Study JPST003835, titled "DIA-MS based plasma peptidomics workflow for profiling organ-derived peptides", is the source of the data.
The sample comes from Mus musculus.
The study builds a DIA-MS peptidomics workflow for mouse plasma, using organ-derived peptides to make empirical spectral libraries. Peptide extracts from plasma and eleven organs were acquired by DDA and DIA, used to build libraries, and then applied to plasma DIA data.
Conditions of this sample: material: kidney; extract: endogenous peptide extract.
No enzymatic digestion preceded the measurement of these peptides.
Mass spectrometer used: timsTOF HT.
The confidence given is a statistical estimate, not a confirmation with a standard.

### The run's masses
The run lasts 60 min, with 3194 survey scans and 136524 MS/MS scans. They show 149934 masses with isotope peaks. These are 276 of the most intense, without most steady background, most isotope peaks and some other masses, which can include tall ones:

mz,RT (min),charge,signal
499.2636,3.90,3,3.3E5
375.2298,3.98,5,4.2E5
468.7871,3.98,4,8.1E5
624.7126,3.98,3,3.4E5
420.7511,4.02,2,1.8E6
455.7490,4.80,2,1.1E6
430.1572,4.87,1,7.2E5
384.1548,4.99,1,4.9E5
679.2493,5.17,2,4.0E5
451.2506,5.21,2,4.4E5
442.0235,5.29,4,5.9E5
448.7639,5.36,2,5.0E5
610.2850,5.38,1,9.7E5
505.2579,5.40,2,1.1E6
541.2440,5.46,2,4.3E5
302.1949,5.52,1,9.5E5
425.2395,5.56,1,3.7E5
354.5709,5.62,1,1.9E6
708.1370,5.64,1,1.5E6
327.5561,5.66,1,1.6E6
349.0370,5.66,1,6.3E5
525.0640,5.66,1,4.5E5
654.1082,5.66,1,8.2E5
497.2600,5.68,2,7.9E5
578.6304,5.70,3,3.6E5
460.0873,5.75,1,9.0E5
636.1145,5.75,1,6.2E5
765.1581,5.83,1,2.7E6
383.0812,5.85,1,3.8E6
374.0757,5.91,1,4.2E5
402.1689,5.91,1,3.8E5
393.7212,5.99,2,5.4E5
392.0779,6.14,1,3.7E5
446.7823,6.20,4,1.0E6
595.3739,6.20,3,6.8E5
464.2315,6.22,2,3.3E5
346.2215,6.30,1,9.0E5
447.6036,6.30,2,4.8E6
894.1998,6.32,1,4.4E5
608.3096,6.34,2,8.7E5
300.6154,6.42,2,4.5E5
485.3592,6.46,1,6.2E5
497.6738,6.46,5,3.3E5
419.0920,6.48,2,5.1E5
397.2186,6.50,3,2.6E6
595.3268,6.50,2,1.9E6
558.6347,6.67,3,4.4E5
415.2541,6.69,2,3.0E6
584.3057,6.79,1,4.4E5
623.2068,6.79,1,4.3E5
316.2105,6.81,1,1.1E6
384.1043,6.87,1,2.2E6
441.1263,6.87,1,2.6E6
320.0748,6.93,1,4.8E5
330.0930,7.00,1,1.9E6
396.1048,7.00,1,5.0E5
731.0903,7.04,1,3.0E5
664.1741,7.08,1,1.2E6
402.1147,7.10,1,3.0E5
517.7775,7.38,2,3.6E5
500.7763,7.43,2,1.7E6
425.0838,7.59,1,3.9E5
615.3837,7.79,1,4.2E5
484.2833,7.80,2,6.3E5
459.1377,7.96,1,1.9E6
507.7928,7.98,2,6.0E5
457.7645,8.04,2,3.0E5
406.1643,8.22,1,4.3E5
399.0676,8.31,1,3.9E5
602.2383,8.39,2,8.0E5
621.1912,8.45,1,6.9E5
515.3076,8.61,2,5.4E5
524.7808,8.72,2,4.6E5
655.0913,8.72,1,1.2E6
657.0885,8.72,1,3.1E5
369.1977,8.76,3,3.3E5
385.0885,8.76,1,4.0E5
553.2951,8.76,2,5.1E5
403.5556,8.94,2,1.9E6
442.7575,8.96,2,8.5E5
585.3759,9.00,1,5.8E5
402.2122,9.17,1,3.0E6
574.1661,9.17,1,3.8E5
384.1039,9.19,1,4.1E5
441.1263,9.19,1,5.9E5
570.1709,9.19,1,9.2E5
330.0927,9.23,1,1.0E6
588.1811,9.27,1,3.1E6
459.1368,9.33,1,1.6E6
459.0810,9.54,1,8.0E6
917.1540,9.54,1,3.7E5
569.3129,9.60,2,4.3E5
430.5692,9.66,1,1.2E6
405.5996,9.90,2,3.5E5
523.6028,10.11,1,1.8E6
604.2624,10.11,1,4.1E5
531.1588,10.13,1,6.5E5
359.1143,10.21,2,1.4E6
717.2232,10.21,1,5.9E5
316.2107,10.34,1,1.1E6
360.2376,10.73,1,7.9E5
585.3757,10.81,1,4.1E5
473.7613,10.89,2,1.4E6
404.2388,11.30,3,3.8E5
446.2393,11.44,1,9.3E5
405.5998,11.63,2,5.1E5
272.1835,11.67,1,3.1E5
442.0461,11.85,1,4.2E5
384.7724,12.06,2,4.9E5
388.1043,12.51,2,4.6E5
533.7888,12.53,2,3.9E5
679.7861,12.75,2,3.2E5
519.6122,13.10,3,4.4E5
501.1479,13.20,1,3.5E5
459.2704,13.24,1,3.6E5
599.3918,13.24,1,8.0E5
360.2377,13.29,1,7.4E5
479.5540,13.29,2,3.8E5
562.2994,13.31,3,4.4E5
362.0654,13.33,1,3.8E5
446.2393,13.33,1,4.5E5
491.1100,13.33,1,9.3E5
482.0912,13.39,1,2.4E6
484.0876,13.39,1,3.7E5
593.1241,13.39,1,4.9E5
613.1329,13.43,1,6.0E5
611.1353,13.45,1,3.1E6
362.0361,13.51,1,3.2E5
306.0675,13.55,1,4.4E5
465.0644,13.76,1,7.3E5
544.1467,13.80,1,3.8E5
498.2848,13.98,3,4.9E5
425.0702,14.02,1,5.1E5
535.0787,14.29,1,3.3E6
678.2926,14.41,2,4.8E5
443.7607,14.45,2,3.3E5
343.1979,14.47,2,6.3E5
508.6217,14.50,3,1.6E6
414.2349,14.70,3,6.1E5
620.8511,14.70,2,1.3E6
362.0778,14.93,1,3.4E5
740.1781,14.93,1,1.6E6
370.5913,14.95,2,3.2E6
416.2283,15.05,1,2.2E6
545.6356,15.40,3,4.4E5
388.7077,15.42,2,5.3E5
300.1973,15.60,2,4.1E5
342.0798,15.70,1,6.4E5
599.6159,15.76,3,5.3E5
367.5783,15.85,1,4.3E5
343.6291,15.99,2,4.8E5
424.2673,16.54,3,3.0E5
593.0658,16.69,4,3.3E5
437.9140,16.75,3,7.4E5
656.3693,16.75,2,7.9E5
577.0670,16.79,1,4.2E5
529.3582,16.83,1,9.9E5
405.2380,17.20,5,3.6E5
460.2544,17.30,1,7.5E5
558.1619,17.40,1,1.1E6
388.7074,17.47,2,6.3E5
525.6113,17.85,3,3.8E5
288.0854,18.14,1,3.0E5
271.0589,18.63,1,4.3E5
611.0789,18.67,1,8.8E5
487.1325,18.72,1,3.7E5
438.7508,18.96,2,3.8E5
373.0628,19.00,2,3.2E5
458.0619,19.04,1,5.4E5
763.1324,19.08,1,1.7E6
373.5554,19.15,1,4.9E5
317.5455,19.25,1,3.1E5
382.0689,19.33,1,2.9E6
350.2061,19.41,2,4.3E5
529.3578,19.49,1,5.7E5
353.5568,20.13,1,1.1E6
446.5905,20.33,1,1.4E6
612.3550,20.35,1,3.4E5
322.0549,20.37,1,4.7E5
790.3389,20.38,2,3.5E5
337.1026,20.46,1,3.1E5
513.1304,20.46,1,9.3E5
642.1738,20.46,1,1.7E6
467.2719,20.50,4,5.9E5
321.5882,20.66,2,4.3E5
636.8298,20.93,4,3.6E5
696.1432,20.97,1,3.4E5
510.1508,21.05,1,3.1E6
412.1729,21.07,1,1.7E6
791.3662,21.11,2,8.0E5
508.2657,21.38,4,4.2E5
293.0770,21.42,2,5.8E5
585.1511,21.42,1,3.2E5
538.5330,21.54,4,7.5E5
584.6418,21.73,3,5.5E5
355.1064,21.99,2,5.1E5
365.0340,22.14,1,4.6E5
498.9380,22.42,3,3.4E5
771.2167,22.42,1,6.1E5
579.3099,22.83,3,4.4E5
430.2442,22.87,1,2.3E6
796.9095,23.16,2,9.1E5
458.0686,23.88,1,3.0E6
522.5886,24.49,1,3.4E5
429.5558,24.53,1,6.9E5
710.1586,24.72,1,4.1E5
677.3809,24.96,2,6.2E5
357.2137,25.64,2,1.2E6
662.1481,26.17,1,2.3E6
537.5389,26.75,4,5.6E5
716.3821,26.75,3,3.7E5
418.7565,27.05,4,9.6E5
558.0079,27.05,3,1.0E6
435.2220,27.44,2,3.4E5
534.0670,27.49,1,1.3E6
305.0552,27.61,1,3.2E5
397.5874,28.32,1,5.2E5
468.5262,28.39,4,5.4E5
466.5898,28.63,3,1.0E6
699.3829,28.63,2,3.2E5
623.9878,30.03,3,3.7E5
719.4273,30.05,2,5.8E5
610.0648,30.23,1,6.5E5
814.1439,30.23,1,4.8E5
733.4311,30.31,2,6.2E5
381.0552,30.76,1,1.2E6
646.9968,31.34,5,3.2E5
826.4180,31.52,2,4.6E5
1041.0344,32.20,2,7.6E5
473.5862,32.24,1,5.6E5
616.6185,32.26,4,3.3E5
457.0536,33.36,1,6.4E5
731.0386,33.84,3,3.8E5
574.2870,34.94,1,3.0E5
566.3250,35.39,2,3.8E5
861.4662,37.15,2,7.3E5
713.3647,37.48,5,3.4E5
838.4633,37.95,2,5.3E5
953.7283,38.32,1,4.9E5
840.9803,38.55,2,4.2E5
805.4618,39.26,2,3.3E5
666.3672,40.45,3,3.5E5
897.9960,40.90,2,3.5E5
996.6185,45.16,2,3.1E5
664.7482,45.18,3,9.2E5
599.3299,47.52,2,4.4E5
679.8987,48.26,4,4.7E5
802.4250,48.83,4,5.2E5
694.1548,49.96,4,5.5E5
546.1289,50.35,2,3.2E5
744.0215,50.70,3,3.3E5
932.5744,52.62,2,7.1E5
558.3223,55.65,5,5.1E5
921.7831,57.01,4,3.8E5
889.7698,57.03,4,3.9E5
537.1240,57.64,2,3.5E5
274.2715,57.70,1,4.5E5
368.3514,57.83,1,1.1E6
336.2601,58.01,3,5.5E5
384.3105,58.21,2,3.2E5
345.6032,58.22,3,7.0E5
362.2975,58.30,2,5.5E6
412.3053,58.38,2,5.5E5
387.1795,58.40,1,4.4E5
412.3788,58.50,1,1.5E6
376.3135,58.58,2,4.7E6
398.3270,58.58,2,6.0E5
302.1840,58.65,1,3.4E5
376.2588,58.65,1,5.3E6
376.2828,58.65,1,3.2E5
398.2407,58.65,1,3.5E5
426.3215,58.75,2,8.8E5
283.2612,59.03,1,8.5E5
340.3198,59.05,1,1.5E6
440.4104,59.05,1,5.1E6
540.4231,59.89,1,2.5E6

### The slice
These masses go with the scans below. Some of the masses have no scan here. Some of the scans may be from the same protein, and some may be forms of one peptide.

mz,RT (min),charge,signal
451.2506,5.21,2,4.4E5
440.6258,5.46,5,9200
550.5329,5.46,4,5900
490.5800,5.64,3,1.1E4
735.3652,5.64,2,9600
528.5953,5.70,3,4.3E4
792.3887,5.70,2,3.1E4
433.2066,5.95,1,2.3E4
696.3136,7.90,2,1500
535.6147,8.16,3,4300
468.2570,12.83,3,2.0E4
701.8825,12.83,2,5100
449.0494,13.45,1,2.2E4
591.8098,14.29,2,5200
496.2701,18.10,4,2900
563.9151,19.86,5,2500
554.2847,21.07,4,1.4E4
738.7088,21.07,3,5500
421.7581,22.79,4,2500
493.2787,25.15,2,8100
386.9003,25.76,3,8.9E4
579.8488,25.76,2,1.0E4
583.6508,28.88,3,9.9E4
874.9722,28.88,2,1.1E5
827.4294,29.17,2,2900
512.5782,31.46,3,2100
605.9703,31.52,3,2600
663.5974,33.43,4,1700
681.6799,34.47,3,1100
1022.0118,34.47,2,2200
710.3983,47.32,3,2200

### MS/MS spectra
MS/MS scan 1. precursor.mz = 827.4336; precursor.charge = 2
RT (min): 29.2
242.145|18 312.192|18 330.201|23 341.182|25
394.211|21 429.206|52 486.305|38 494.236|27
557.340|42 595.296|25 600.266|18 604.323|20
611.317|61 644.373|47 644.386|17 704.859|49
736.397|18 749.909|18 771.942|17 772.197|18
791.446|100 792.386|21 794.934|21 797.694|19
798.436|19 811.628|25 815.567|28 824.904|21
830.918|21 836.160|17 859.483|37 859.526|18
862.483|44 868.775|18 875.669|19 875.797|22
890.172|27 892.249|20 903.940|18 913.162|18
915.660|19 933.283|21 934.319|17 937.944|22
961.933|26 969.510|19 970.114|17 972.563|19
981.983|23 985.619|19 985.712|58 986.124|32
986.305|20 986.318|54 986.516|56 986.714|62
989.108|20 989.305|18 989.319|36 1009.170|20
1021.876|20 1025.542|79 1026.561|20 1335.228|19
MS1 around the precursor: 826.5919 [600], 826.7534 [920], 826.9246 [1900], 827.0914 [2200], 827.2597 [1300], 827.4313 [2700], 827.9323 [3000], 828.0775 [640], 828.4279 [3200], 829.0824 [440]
Putative peptide: AAAQSTVYAFSARPLT 99%
Matched peaks: 312.192 y3-H2O, 330.201 y3, 429.206 b5, 486.305 y4, 557.340 y5, 604.323 y11-H2O^2+, 611.317 b7-H2O, 644.373 y6, 791.446 y7, 792.386 b8, 862.483 y8, 1025.542 y9

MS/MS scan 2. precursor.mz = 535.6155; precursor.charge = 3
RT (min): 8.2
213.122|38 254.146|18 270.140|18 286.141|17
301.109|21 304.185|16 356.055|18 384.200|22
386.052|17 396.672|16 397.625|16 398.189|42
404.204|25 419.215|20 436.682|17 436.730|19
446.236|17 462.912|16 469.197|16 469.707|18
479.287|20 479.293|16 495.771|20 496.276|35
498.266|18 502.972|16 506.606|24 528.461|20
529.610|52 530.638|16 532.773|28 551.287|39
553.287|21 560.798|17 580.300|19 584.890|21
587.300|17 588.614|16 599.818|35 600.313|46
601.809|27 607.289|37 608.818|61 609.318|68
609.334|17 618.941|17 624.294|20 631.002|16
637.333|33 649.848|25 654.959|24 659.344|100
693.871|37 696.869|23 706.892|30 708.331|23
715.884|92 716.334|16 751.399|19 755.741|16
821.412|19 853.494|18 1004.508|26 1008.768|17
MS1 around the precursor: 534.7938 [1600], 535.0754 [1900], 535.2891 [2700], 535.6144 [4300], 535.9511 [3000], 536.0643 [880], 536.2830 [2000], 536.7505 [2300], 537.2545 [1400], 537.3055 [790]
Putative peptide: SSLTPEHKDPKATPP 90%
Matched peaks: 213.122 y2, 270.140 b3-H2O, 495.771 y9^2+, 496.276 y5-NH3, 506.606 y14^3+, 529.610 p-H2O^3+, 551.287 y10-H2O^2+, 599.818 y11-H2O^2+, 600.313 y11-NH3^2+, 601.809 b11-H2O^2+, 608.818 y11^2+, 609.318 y11^2+ M+1, 637.333 b12-H2O^2+, 659.344 y12^2+, 696.869 b13^2+, 715.884 y13^2+

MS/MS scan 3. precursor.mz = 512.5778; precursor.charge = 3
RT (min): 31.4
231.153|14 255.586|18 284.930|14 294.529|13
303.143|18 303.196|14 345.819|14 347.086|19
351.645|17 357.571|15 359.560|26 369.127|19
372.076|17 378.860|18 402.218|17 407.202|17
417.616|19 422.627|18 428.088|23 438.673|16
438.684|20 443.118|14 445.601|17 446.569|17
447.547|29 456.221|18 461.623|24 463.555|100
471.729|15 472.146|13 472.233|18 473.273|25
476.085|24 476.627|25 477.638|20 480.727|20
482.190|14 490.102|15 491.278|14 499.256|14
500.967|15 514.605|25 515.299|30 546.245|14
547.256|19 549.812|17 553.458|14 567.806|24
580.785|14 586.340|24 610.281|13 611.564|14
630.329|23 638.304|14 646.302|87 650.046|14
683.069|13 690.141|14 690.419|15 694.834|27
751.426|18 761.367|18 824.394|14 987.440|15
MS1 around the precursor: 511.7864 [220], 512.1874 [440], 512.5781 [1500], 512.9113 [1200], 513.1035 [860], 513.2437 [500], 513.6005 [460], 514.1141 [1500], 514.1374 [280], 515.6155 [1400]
Putative peptide: FPDGTKEMDIVFH 99%
Matched peaks: 303.143 y2, 402.218 y3, 463.555 y12^3+, 515.299 y4, 630.329 y5, 646.302 y11^2+, 694.834 y12^2+, 761.367 y6

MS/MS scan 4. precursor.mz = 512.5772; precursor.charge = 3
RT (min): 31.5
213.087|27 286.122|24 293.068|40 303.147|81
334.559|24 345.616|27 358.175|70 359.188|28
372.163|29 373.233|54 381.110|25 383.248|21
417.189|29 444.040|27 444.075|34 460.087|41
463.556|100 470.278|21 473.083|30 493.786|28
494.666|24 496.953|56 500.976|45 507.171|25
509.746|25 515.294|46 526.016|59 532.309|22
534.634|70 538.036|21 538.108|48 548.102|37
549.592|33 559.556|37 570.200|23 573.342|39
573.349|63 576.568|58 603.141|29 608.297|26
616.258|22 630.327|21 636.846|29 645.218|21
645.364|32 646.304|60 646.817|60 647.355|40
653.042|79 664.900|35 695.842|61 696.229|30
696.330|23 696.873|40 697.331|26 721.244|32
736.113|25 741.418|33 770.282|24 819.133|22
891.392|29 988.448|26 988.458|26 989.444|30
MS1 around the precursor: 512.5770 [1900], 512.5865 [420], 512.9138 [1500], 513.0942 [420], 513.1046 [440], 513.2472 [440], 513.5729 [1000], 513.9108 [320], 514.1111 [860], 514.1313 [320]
The same precursor as scan 3 and at about the same time. Recurring here: that scan's y2, y4, y5, y11^2+ and y12^3+.
Putative peptide: FPDGTKEMDIVFH 90%
Matched peaks: 303.147 y2, 463.556 y12^3+, 509.746 y8^2+, 515.294 y4, 608.297 b11-H2O^2+, 630.327 y5, 646.304 y11^2+

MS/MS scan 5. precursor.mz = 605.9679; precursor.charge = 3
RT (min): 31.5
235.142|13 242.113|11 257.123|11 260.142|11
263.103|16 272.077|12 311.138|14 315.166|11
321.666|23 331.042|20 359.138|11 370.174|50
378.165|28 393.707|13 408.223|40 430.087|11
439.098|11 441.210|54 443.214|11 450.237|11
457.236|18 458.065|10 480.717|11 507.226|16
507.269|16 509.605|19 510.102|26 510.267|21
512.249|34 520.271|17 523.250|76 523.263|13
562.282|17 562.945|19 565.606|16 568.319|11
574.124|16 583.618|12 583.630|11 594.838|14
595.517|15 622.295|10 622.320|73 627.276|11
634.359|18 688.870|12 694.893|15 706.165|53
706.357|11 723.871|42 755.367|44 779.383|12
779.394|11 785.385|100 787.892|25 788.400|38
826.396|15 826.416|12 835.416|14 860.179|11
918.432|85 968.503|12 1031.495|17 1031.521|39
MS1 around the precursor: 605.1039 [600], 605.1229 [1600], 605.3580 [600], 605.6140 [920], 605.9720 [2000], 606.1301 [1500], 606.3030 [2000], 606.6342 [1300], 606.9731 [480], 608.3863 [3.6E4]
Putative peptide: (ac)-AQQAADKYLYVDKNF 99%
Matched peaks: 242.113 b2, 257.123 internal-QQ, 263.103 y2-NH3, 315.166 internal-ADK, 370.174 b3, 378.165 internal-YVD, 408.223 y3, 441.210 b4, 512.249 b5, 523.250 y4, 622.320 y5, 627.276 b6, 723.871 y12^2+, 755.367 b7, 779.383 y13-NH3^2+, 785.385 y6, 787.892 y13^2+, 788.400 y13^2+ M+1, 918.432 b8, 1031.521 b9

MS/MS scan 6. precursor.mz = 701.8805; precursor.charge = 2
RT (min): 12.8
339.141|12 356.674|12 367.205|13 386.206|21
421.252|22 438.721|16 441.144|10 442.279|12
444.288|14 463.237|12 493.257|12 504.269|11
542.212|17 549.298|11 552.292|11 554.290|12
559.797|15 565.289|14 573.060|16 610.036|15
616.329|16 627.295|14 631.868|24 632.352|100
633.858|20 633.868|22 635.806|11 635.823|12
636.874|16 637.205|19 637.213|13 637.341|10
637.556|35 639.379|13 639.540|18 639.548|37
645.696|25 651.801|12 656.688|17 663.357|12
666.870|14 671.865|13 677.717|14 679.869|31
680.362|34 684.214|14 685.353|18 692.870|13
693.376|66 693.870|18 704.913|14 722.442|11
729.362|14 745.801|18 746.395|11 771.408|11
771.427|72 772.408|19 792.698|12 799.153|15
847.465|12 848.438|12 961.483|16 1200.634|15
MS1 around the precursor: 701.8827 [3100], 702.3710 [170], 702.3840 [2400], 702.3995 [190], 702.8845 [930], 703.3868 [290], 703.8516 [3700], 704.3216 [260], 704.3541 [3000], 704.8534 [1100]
Putative peptide: ATLRNTNPNFVR 90%
Matched peaks: 386.206 b7^2+, 421.252 y3, 442.279 b4, 565.289 b10^2+, 632.352 y5, 692.870 p-H2O^2+, 693.376 p-NH3^2+, 729.362 y6-NH3, 746.395 y6, 771.408 b7, 961.483 y8

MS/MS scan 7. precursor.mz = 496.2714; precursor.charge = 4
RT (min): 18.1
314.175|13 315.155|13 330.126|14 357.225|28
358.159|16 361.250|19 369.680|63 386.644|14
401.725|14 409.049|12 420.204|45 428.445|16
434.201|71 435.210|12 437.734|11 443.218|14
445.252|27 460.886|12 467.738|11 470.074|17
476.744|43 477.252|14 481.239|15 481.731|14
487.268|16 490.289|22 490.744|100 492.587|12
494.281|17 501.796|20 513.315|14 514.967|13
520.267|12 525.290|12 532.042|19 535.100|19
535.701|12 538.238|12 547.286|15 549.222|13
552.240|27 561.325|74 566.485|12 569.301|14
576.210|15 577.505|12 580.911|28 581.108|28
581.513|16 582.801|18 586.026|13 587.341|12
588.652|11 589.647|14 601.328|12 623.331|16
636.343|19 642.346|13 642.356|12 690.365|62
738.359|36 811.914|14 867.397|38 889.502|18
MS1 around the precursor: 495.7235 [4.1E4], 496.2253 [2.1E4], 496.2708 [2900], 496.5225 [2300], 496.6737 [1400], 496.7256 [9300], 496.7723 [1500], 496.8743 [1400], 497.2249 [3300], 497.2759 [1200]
Putative peptide: SIRHEDELLAKEAELTK 99%
Matched peaks: 357.225 b3, 358.159 internal-DEL, 361.250 y3, 369.680 b6^2+, 434.201 b7^2+, 445.252 y8^2+, 477.252 b4-NH3, 481.731 b8-H2O^2+, 490.289 y4, 490.744 b8^2+, 494.281 b4, 501.796 y9^2+, 538.238 internal-RHED, 547.286 b9^2+, 561.325 y5, 582.801 b10^2+, 623.331 b5, 690.365 y6, 738.359 b6, 867.397 b7, 889.502 y8

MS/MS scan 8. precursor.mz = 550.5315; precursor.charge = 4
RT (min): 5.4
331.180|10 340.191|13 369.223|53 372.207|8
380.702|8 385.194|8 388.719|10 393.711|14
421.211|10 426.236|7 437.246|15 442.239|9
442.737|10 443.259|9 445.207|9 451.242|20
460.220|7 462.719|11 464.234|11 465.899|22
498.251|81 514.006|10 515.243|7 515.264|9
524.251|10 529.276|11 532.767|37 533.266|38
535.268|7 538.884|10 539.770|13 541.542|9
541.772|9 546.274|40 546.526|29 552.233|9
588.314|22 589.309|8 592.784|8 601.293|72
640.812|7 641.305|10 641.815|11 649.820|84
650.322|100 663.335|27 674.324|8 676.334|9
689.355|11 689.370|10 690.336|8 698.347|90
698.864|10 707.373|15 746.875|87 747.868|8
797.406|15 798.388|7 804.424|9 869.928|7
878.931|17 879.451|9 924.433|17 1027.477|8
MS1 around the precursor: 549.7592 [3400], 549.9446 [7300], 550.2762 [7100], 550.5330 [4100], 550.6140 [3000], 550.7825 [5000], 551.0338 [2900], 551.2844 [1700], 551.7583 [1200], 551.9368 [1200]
Putative peptide: KEGKYTPPPHHSGREEPRP 99%
Matched peaks: 369.223 y3, 393.711 b7-H2O^2+, 426.236 b4-NH3, 442.239 b8-H2O^2+, 443.259 b4, 451.242 b8^2+, 464.234 y8^2+, 465.899 y12^3+, 498.251 y13^3+, 524.251 y9-NH3^2+, 532.767 y9^2+, 533.266 y9^2+ M+1, 546.274 p-NH3^4+, 546.526 p-NH3^4+ M+1, 588.314 b5-H2O, 592.784 y10-NH3^2+, 601.293 y10^2+, 640.812 y11-H2O^2+, 641.305 y11-NH3^2+, 649.820 y11^2+, 650.322 y11^2+ M+1, 689.355 b6-H2O, 690.336 b6-NH3, 698.347 y12^2+, 707.373 b6, 746.875 y13^2+, 797.406 y14^2+, 804.424 b7, 869.928 y15-H2O^2+, 878.931 y15^2+

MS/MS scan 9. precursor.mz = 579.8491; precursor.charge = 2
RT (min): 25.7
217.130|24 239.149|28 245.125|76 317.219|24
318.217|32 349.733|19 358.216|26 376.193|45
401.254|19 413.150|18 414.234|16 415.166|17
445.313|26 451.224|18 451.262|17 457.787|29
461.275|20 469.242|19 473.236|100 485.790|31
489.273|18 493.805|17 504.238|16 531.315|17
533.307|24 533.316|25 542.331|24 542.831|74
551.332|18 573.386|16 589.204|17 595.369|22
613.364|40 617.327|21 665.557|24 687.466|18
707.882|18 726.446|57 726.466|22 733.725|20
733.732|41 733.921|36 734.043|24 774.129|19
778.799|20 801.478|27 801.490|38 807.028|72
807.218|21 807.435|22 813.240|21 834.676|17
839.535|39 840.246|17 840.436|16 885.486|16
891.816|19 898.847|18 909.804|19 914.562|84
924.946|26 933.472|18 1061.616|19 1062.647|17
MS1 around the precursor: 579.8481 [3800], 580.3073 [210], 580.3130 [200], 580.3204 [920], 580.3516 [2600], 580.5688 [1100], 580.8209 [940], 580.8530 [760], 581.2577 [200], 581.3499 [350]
Putative peptide: PFLDIQKKLG 99%
Matched peaks: 217.130 a2, 245.125 b2, 317.219 y3, 358.216 b3, 445.313 y4, 457.787 y8^2+, 473.236 b4, 485.790 b8^2+, 531.315 y9^2+, 533.316 b9-H2O^2+, 542.331 b9^2+, 801.478 y7, 914.562 y8, 1061.616 y9

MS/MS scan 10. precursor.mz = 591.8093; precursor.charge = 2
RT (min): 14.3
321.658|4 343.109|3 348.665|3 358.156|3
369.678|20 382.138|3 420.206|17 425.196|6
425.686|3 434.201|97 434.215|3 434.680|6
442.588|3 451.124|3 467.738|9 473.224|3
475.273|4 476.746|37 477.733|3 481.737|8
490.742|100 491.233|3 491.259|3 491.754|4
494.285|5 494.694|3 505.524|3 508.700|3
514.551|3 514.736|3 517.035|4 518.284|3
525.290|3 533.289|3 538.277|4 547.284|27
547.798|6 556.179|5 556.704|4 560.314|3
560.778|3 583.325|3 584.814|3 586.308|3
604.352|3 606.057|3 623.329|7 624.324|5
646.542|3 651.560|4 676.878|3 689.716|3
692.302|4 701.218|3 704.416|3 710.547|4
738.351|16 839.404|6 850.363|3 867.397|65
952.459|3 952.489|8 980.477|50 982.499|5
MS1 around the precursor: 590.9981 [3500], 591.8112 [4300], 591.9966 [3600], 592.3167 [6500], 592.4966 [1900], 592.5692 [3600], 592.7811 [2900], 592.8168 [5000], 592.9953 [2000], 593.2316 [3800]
Relative to scan 7, this peptide measures about 799.45 Da lighter. Shared peaks include scan 7's b4, b5, b6, b6^2+, b7, b7^2+, b8^2+ and b9^2+.
Putative peptide: SIRHEDELLA 99%
Matched peaks: 369.678 b6^2+, 382.138 internal-HED, 425.196 b7-H2O^2+, 425.686 b7-NH3^2+, 434.201 b7^2+, 481.737 b8-H2O^2+, 490.742 b8^2+, 491.754 y8^2+, 494.285 b4, 538.277 b9-H2O^2+, 547.284 b9^2+, 623.329 b5, 738.351 b6, 839.404 a7, 850.363 b7-NH3, 867.397 b7, 952.489 a8, 980.477 b8, 982.499 y8

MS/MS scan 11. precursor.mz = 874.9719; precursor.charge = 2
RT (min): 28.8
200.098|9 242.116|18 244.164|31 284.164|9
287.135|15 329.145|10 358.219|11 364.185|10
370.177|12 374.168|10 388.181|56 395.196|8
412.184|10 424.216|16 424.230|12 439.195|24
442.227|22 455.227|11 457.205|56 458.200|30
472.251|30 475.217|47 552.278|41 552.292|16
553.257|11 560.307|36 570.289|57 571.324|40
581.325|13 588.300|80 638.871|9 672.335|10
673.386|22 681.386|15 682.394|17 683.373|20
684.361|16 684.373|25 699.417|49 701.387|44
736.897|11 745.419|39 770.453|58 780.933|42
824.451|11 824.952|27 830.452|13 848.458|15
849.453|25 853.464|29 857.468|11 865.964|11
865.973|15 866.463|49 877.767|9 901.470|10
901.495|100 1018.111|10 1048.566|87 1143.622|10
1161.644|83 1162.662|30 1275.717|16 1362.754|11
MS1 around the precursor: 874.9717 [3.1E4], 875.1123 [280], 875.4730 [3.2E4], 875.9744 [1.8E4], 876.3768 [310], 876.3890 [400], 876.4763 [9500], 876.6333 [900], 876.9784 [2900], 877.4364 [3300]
Putative peptide: TSAQSILFMAKVNNPK 99%
Matched peaks: 242.116 b3-H2O, 244.164 y2, 287.135 internal-SAQ, 370.177 b4-H2O, 374.168 internal-SAQS, 388.181 b4, 455.227 y4-NH3, 457.205 b5-H2O, 472.251 y4, 475.217 b5, 560.307 a6, 570.289 b6-H2O, 571.324 y5, 581.325 y10^2+, 588.300 b6, 673.386 a7, 681.386 y12^2+, 682.394 y6-NH3, 683.373 b7-H2O, 684.361 b7-NH3, 699.417 y6, 701.387 b7, 736.897 y13-NH3^2+, 745.419 y13^2+, 770.453 y7, 780.933 y14^2+, 824.451 y15^2+, 830.452 b8-H2O, 848.458 b8, 865.964 p-H2O^2+, 866.463 p-NH3^2+, 901.495 y8, 1048.566 y9, 1161.644 y10

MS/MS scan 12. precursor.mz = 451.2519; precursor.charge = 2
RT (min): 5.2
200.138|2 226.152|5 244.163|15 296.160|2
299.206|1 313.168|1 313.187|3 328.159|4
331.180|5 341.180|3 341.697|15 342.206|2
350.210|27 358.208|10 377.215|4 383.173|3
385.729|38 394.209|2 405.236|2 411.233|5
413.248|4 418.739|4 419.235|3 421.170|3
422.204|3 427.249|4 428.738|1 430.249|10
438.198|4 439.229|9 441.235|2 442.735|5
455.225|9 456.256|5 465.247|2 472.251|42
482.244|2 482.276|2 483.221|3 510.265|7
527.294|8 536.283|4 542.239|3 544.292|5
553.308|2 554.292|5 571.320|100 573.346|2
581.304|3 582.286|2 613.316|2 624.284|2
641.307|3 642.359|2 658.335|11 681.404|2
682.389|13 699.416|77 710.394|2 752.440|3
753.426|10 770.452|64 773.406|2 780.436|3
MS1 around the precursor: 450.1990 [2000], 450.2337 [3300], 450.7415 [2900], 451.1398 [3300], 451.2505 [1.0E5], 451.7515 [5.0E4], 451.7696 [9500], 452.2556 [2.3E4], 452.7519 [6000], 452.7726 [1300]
Against scan 11, the neutral mass is about 847.44 Da lighter. Recurring here: scan 11's y2, y4, y5, y6 and y7.
Putative peptide: MAKVNNPK 99%
Matched peaks: 200.138 internal-AK, 244.163 y2, 299.206 internal-AKV, 313.168 b3-H2O, 328.159 internal-VNN, 331.180 b3, 341.180 y3-NH3, 341.697 y6-NH3^2+, 350.210 y6^2+, 358.208 y3, 377.215 y7-NH3^2+, 385.729 y7^2+, 413.248 internal-AKVN, 430.249 b4, 442.735 p-NH3^2+, 455.225 y4-NH3, 456.256 internal-KVNN, 472.251 y4, 544.292 b5, 554.292 y5-NH3, 571.320 y5, 641.307 b6-NH3, 658.335 b6, 682.389 y6-NH3, 699.416 y6, 753.426 y7-NH3, 770.452 y7

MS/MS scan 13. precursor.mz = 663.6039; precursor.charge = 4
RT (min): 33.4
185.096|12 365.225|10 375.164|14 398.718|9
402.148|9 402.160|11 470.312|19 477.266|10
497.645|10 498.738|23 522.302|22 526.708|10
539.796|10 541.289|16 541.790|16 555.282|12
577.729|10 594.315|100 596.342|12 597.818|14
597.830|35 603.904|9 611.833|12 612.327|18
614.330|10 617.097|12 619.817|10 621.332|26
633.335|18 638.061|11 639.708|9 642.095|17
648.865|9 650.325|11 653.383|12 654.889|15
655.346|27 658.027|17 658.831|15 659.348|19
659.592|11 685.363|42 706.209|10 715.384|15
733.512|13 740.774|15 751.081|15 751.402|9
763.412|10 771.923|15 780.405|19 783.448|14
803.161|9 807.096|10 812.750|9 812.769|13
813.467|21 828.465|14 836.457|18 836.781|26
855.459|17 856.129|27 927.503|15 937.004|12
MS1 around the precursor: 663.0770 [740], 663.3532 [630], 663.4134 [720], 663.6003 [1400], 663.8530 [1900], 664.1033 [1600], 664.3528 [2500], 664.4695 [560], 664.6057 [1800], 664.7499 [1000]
Putative peptide: SGAGEHLKTDLLLEPYNKYRFLS 99%
Matched peaks: 375.164 internal-PYN, 398.718 y6-NH3^2+, 402.160 b5, 498.738 b10^2+, 522.302 y4, 555.282 b11^2+, 594.315 y9^2+, 611.833 b12^2+, 650.325 y10-NH3^2+, 658.831 y10^2+, 659.348 p-NH3^4+, 685.363 y5, 715.384 y11^2+, 763.412 y12-NH3^2+, 771.923 y12^2+, 780.405 b8, 812.769 y20^3+, 813.467 y6, 828.465 y13^2+, 836.457 y21^3+, 855.459 y22^3+, 927.503 y7

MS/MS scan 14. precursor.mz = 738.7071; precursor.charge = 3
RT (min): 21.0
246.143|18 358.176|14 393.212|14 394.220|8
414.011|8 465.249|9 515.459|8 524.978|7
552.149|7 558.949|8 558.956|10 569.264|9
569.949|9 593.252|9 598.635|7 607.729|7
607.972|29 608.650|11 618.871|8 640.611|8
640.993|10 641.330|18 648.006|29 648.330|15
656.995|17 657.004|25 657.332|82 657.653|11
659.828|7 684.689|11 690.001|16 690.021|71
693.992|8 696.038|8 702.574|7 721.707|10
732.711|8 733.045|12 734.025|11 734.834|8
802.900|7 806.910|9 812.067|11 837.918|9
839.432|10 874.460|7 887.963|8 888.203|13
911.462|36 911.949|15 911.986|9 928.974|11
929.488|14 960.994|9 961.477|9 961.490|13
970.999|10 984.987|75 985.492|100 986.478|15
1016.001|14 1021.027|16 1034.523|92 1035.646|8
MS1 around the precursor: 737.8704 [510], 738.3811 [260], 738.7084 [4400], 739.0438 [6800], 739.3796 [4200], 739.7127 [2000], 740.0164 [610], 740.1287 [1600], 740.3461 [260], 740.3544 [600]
Putative peptide: GKGDPNKPRGKMSSYAFFVQ 90%
Matched peaks: 246.143 y2, 358.176 b4, 393.212 y3, 465.249 internal-AFFV, 569.264 b6, 732.711 p-H2O^3+, 733.045 p-H2O^3+ M+1, 837.918 b16^2+, 911.462 b17^2+, 928.974 y16^2+, 984.987 b18^2+, 985.492 b18^2+ M+1, 986.478 y17^2+, 1034.523 b19^2+

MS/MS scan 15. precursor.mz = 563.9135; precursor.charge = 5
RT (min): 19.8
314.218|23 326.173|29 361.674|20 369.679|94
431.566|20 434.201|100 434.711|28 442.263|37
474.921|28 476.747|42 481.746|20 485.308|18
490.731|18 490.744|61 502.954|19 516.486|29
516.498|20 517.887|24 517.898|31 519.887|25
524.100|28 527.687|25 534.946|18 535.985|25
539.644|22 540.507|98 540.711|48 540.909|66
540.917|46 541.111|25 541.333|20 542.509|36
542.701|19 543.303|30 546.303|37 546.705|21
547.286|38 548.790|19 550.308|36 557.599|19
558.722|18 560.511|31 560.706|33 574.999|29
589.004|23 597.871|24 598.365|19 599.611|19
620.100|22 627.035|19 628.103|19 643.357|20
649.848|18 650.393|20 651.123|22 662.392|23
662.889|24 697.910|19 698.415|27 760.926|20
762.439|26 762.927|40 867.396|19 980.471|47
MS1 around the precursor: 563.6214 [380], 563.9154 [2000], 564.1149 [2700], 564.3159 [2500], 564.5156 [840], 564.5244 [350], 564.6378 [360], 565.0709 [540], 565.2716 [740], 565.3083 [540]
Against scan 7, this peptide measures about 833.47 Da heavier. The peaks in common include scan 7's b6^2+, b7, b7^2+, b8^2+ and b9^2+.
Putative peptide: SIRHEDELLAKEAELTKVREKHLA 90%
Matched peaks: 369.679 b6^2+, 431.566 b11^3+, 434.201 b7^2+, 442.263 internal-LAKE, 490.744 b8^2+, 541.333 y9^2+, 547.286 b9^2+, 560.511 p-NH3^5+, 574.999 y15^3+, 597.871 y10^2+, 650.393 y17^3+, 662.392 y11^2+, 662.889 y11^2+ M+1, 697.910 y12^2+, 698.415 y12^2+ M+1, 762.439 y13^2+, 867.396 b7, 980.471 b8

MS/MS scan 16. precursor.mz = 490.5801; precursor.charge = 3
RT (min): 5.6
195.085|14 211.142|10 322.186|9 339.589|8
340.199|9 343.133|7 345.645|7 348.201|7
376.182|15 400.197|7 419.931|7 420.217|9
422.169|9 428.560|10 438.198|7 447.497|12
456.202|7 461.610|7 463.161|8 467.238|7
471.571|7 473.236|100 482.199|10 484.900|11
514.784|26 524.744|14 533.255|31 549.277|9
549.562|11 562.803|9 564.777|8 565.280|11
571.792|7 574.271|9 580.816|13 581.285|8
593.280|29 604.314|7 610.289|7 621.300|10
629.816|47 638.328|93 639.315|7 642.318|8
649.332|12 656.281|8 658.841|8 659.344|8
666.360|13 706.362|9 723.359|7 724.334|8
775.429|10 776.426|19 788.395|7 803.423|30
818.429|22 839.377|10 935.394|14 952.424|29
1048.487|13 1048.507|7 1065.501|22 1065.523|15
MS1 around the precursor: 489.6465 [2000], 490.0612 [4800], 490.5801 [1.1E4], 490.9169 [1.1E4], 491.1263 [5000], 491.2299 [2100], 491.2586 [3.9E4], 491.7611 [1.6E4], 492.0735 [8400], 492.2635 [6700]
Putative peptide: GHPILNNNHPKND 99%
Matched peaks: 195.085 b2, 211.142 internal-PI, 340.199 internal-PKN, 343.133 internal-NNN, 348.201 internal-HPI, 376.182 y3, 456.202 y4-NH3, 471.571 y12^3+, 473.236 y4, 484.900 p-NH3^3+, 524.744 y9-NH3^2+, 533.255 y9^2+, 581.285 y10-NH3^2+, 610.289 y5, 629.816 y11-NH3^2+, 638.328 y11^2+, 724.334 y6, 935.394 y8-NH3, 952.424 y8, 1048.487 y9-NH3, 1065.501 y9

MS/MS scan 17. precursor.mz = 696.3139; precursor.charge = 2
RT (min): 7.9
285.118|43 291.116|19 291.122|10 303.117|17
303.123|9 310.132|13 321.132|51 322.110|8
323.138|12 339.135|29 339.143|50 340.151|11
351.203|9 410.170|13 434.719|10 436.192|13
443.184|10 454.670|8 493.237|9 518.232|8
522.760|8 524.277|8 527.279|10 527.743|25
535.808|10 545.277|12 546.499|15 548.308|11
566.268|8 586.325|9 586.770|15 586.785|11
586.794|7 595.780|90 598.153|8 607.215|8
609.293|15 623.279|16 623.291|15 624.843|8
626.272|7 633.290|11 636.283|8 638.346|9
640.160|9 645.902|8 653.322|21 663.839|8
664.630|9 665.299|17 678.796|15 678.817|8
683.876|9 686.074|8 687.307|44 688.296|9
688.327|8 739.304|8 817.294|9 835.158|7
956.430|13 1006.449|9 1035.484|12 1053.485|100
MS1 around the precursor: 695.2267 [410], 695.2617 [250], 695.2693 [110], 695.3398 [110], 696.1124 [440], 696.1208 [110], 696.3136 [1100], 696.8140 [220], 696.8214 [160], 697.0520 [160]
Putative peptide: NSHPSESPLGTHE 99%
Matched peaks: 285.118 y2, 321.132 b3-H2O, 322.110 b3-NH3, 339.143 b3, 410.170 b8-NH3^2+, 436.192 b4, 443.184 y4, 518.232 y10-H2O^2+, 586.770 y11-H2O^2+, 595.780 y11^2+, 653.322 y6, 687.307 p-H2O^2+, 739.304 b7, 956.430 y9, 1006.449 b10, 1035.484 y10-H2O, 1053.485 y10

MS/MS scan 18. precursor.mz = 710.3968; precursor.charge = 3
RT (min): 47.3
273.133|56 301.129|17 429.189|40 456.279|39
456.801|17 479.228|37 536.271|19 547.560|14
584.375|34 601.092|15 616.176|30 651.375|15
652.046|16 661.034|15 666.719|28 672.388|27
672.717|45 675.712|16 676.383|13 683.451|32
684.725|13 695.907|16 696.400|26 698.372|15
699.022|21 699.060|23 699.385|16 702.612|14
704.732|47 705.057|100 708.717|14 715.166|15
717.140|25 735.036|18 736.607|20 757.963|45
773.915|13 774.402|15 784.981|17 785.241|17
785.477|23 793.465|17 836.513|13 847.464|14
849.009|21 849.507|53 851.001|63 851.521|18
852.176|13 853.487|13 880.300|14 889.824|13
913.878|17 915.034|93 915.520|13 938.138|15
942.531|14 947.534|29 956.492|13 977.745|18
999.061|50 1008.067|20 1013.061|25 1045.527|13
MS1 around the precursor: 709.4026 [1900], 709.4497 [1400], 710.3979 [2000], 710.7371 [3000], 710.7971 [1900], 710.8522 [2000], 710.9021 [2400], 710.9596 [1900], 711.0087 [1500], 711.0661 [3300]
Putative peptide: NWQWWRLFTKVKPLLN 99%
Matched peaks: 273.133 a2, 301.129 b2, 429.189 b3, 456.279 y4, 456.801 y8^2+, 479.228 b6^2+, 584.375 y5, 672.388 y15^3+, 672.717 y15^3+ M+1, 683.451 y6, 704.732 p-NH3^3+, 757.963 y12^2+, 851.001 y13^2+, 915.034 y14^2+, 942.531 b14^2+, 999.061 b15^2+, 1008.067 y15^2+

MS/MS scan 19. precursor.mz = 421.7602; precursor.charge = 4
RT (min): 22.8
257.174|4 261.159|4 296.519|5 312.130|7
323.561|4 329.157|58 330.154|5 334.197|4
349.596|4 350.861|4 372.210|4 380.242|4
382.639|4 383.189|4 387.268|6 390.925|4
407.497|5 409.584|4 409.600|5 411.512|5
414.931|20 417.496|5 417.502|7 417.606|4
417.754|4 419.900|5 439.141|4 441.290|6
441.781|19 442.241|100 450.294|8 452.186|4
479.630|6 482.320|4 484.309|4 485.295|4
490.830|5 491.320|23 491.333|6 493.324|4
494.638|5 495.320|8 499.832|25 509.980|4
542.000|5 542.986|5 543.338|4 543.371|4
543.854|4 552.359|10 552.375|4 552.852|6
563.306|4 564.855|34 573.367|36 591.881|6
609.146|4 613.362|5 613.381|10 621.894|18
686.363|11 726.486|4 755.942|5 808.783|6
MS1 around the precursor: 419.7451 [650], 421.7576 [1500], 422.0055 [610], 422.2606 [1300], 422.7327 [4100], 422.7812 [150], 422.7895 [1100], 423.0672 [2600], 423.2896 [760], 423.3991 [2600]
Putative peptide: RGDLPFVVTRRIVR 99%
Matched peaks: 312.130 b3-NH3, 329.157 b3, 387.268 y3, 414.931 y10^3+, 417.502 p-NH3^4+, 417.754 p-NH3^4+ M+1, 441.290 y7-H2O^2+, 441.781 y7-NH3^2+, 442.241 b4, 450.294 y7^2+, 490.830 y8-H2O^2+, 491.320 y8-NH3^2+, 491.333 y8-H2O^2+ M+1, 499.832 y8^2+, 509.980 y13^3+, 543.371 y4, 564.855 y9-NH3^2+, 573.367 y9^2+, 613.381 y10-NH3^2+, 621.894 y10^2+, 686.363 b6, 755.942 y13-NH3^2+

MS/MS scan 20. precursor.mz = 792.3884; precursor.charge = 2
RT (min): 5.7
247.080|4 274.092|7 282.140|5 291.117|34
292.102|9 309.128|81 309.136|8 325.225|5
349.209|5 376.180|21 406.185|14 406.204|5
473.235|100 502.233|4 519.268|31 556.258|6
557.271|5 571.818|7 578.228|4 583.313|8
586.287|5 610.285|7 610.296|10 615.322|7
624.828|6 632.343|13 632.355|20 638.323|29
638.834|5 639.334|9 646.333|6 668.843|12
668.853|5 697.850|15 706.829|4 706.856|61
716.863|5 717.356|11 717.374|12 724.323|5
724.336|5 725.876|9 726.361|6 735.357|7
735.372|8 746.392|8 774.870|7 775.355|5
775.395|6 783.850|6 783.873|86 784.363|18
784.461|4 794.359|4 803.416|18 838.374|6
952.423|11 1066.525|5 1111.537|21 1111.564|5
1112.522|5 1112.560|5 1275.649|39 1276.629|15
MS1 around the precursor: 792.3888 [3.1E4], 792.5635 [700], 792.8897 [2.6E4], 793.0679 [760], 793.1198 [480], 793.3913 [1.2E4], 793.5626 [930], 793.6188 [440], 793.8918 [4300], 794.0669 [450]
Against scan 16, the neutral mass is about 114.04 Da heavier. The peaks in common include scan 16's y3, y4, y5, y6, y8 and y11^2+. Shifted by that mass: that scan's b2 to 309.128 (b3 here).
Putative peptide: NGHPILNNNHPKND 99%
Matched peaks: 291.117 b3-H2O, 292.102 b3-NH3, 309.128 b3, 376.180 y3, 406.185 b4, 473.235 y4, 502.233 b5-NH3, 519.268 b5, 610.296 y5, 615.322 b6-NH3, 632.355 b6, 638.323 y11^2+, 668.843 b12^2+, 697.850 y12-H2O^2+, 706.856 y12^2+, 716.863 b13-H2O^2+, 717.356 b13-NH3^2+, 724.336 y6, 725.876 b13^2+, 726.361 y13-H2O^2+, 735.372 y13^2+, 746.392 b7, 783.873 p-NH3^2+, 838.374 y7, 952.423 y8, 1111.537 b10, 1275.649 y11

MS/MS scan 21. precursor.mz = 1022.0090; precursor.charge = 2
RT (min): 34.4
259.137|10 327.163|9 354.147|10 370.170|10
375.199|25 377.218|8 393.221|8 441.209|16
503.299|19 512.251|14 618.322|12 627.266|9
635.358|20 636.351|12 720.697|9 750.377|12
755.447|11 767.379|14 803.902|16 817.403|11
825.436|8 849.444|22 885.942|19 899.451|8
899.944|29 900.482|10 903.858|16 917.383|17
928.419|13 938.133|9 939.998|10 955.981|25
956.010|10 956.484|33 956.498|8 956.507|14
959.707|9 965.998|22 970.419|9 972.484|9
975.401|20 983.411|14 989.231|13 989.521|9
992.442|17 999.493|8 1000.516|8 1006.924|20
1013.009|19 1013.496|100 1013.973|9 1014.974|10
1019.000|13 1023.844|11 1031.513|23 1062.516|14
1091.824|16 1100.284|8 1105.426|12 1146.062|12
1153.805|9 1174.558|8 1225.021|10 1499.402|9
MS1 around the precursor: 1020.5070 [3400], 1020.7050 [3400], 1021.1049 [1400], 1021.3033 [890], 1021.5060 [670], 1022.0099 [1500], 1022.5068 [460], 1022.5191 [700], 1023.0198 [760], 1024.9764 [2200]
Against scan 5, this peptide measures about 227.12 Da heavier. The peaks in common include that scan's b3, b4, b5, b6 and b9. Shifted by that mass: that scan's y3 to 635.358 (y5 here), y4 to 750.377 (y6 here), y5 to 849.444 (y7 here).
Putative peptide: (ac)-AQQAADKYLYVDKNFIN 99%
Matched peaks: 370.170 b3, 375.199 y3-H2O, 393.221 y3, 441.209 b4, 503.299 internal-KNFI, 512.251 b5, 618.322 y5-NH3, 627.266 b6, 635.358 y5, 750.377 y6, 817.403 b14-NH3^2+, 849.444 y7, 899.451 b15^2+, 955.981 b16^2+, 956.484 y16-H2O^2+, 1013.009 p-H2O^2+, 1013.496 p-NH3^2+, 1031.513 b9

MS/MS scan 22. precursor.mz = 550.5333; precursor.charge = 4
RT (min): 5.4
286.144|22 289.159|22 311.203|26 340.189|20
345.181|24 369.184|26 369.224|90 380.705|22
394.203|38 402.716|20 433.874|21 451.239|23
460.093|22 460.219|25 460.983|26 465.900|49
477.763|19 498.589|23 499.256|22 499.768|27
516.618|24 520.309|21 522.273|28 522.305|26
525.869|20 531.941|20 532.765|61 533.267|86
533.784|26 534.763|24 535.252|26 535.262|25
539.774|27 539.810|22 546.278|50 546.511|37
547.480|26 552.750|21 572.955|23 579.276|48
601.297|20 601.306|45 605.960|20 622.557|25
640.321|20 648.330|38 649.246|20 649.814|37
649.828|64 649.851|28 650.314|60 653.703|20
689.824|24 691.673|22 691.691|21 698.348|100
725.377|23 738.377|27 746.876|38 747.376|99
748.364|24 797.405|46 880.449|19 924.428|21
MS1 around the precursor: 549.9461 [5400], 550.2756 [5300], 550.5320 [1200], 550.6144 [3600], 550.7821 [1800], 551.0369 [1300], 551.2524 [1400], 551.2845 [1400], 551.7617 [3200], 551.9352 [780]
The same precursor as scan 8 and at about the same time. The peaks in common include that scan's y3, y9^2+, y10^2+, y11^2+, y12^2+, y12^3+, y13^2+ and y14^2+.
Putative peptide: KEGKYTPPPHHSGREEPRP 90%
Matched peaks: 345.181 b6-H2O^2+, 369.224 y3, 394.203 b7-NH3^2+, 402.716 b7^2+, 451.239 b8^2+, 465.900 y12^3+, 499.768 b9^2+, 531.941 y14^3+, 532.765 y9^2+, 546.278 p-NH3^4+, 601.297 y10^2+, 649.828 y11^2+, 689.824 y12-NH3^2+, 698.348 y12^2+, 746.876 y13^2+, 797.405 y14^2+

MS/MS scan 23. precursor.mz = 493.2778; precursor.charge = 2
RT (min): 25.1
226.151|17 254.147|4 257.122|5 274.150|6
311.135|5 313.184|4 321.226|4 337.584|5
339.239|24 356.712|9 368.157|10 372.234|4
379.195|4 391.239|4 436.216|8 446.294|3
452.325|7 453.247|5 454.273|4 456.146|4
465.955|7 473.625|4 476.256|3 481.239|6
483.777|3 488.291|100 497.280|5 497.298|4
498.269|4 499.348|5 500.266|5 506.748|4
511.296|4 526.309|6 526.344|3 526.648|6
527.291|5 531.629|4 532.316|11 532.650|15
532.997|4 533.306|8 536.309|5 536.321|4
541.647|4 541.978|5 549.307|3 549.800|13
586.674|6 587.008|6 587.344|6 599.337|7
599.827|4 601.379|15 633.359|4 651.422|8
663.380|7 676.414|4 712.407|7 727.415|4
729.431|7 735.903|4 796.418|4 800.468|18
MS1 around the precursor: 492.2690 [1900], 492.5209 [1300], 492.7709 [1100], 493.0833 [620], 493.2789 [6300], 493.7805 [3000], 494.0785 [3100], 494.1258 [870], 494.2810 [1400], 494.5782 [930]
Putative peptide: GQAQIPKLM 99%
Matched peaks: 257.122 b3, 339.239 internal-IPK, 356.712 y6-NH3^2+, 368.157 b4-NH3, 391.239 y3, 452.325 internal-IPKL, 481.239 b5-NH3, 488.291 y4, 498.269 b5, 601.379 y5, 712.407 y6-NH3, 729.431 y6, 800.468 y7

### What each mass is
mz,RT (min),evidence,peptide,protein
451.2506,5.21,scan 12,MAKVNNPK,Serpina3k
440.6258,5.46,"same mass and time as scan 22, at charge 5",KEGKYTPPPHHSGREEPRP,Ndufs5
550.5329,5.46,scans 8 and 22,KEGKYTPPPHHSGREEPRP,Ndufs5
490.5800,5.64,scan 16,GHPILNNNHPKND,Cers2
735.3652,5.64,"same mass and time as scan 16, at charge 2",GHPILNNNHPKND,Cers2
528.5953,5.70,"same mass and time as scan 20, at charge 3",NGHPILNNNHPKND,Cers2
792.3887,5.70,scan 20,NGHPILNNNHPKND,Cers2
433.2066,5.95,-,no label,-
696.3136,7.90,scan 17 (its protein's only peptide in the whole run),NSHPSESPLGTHE,Tns3 (rests on one peptide)
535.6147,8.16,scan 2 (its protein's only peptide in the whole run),SSLTPEHKDPKATPP,Rfx5 (rests on one peptide)
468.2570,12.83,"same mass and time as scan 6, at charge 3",ATLRNTNPNFVR,Myh9 (or a close relative)
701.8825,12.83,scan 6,ATLRNTNPNFVR,Myh9 (or a close relative)
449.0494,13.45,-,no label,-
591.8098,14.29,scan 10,SIRHEDELLA,Myh9
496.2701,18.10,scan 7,SIRHEDELLAKEAELTK,Myh9
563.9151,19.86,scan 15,SIRHEDELLAKEAELTKVREKHLA,Myh9
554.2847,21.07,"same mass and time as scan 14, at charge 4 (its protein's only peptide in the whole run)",GKGDPNKPRGKMSSYAFFVQ,Hmgb2 (rests on one peptide)
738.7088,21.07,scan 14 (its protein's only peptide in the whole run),GKGDPNKPRGKMSSYAFFVQ,Hmgb2 (rests on one peptide)
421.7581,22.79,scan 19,RGDLPFVVTRRIVR,Myh9
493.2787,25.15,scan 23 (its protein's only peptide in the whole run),GQAQIPKLM,Xrn2 (rests on one peptide)
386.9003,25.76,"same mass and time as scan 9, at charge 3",PFLDIQKKLG,Ndufs5
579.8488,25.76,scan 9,PFLDIQKKLG,Ndufs5
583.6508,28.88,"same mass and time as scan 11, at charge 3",TSAQSILFMAKVNNPK,Serpina3k
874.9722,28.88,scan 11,TSAQSILFMAKVNNPK,Serpina3k
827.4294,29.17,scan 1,AAAQSTVYAFSARPLT,Gpx1
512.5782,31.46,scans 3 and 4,FPDGTKEMDIVFH,Serpina3k
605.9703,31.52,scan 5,(ac)-AQQAADKYLYVDKNF,Myh9
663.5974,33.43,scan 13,SGAGEHLKTDLLLEPYNKYRFLS,Myh9
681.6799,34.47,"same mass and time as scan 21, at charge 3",(ac)-AQQAADKYLYVDKNFIN,Myh9
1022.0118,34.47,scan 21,(ac)-AQQAADKYLYVDKNFIN,Myh9
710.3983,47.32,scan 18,NWQWWRLFTKVKPLLN,Myh9

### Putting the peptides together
- Scans 3, 4, 11 and 12: 3 peptides of Serine protease inhibitor A3K (Serpina3k, P07759). These scans cover residues 22-34 and 403-418 of its 418 residues.
- Scans 5, 6, 7, 10, 13, 15, 18, 19 and 21: 9 peptides of Myosin-9 (Myh9, Q8VDD5). These scans cover residues 2-18, 282-304, 659-670, 824-863 and 1923-1936 of its 1960 residues. 1 of the peptides could also come from a close relative.
- Scans 8, 9 and 22: 2 peptides of NADH dehydrogenase [ubiquinone] iron-sulfur protein 5 (Ndufs5, Q99LY9). These scans cover residues 2-11 and 88-106 of its 106 residues.
- Scans 16 and 20: 2 peptides of Ceramide synthase 2 (Cers2, Q924Z4). These scans cover residues 367-380 of its 380 residues.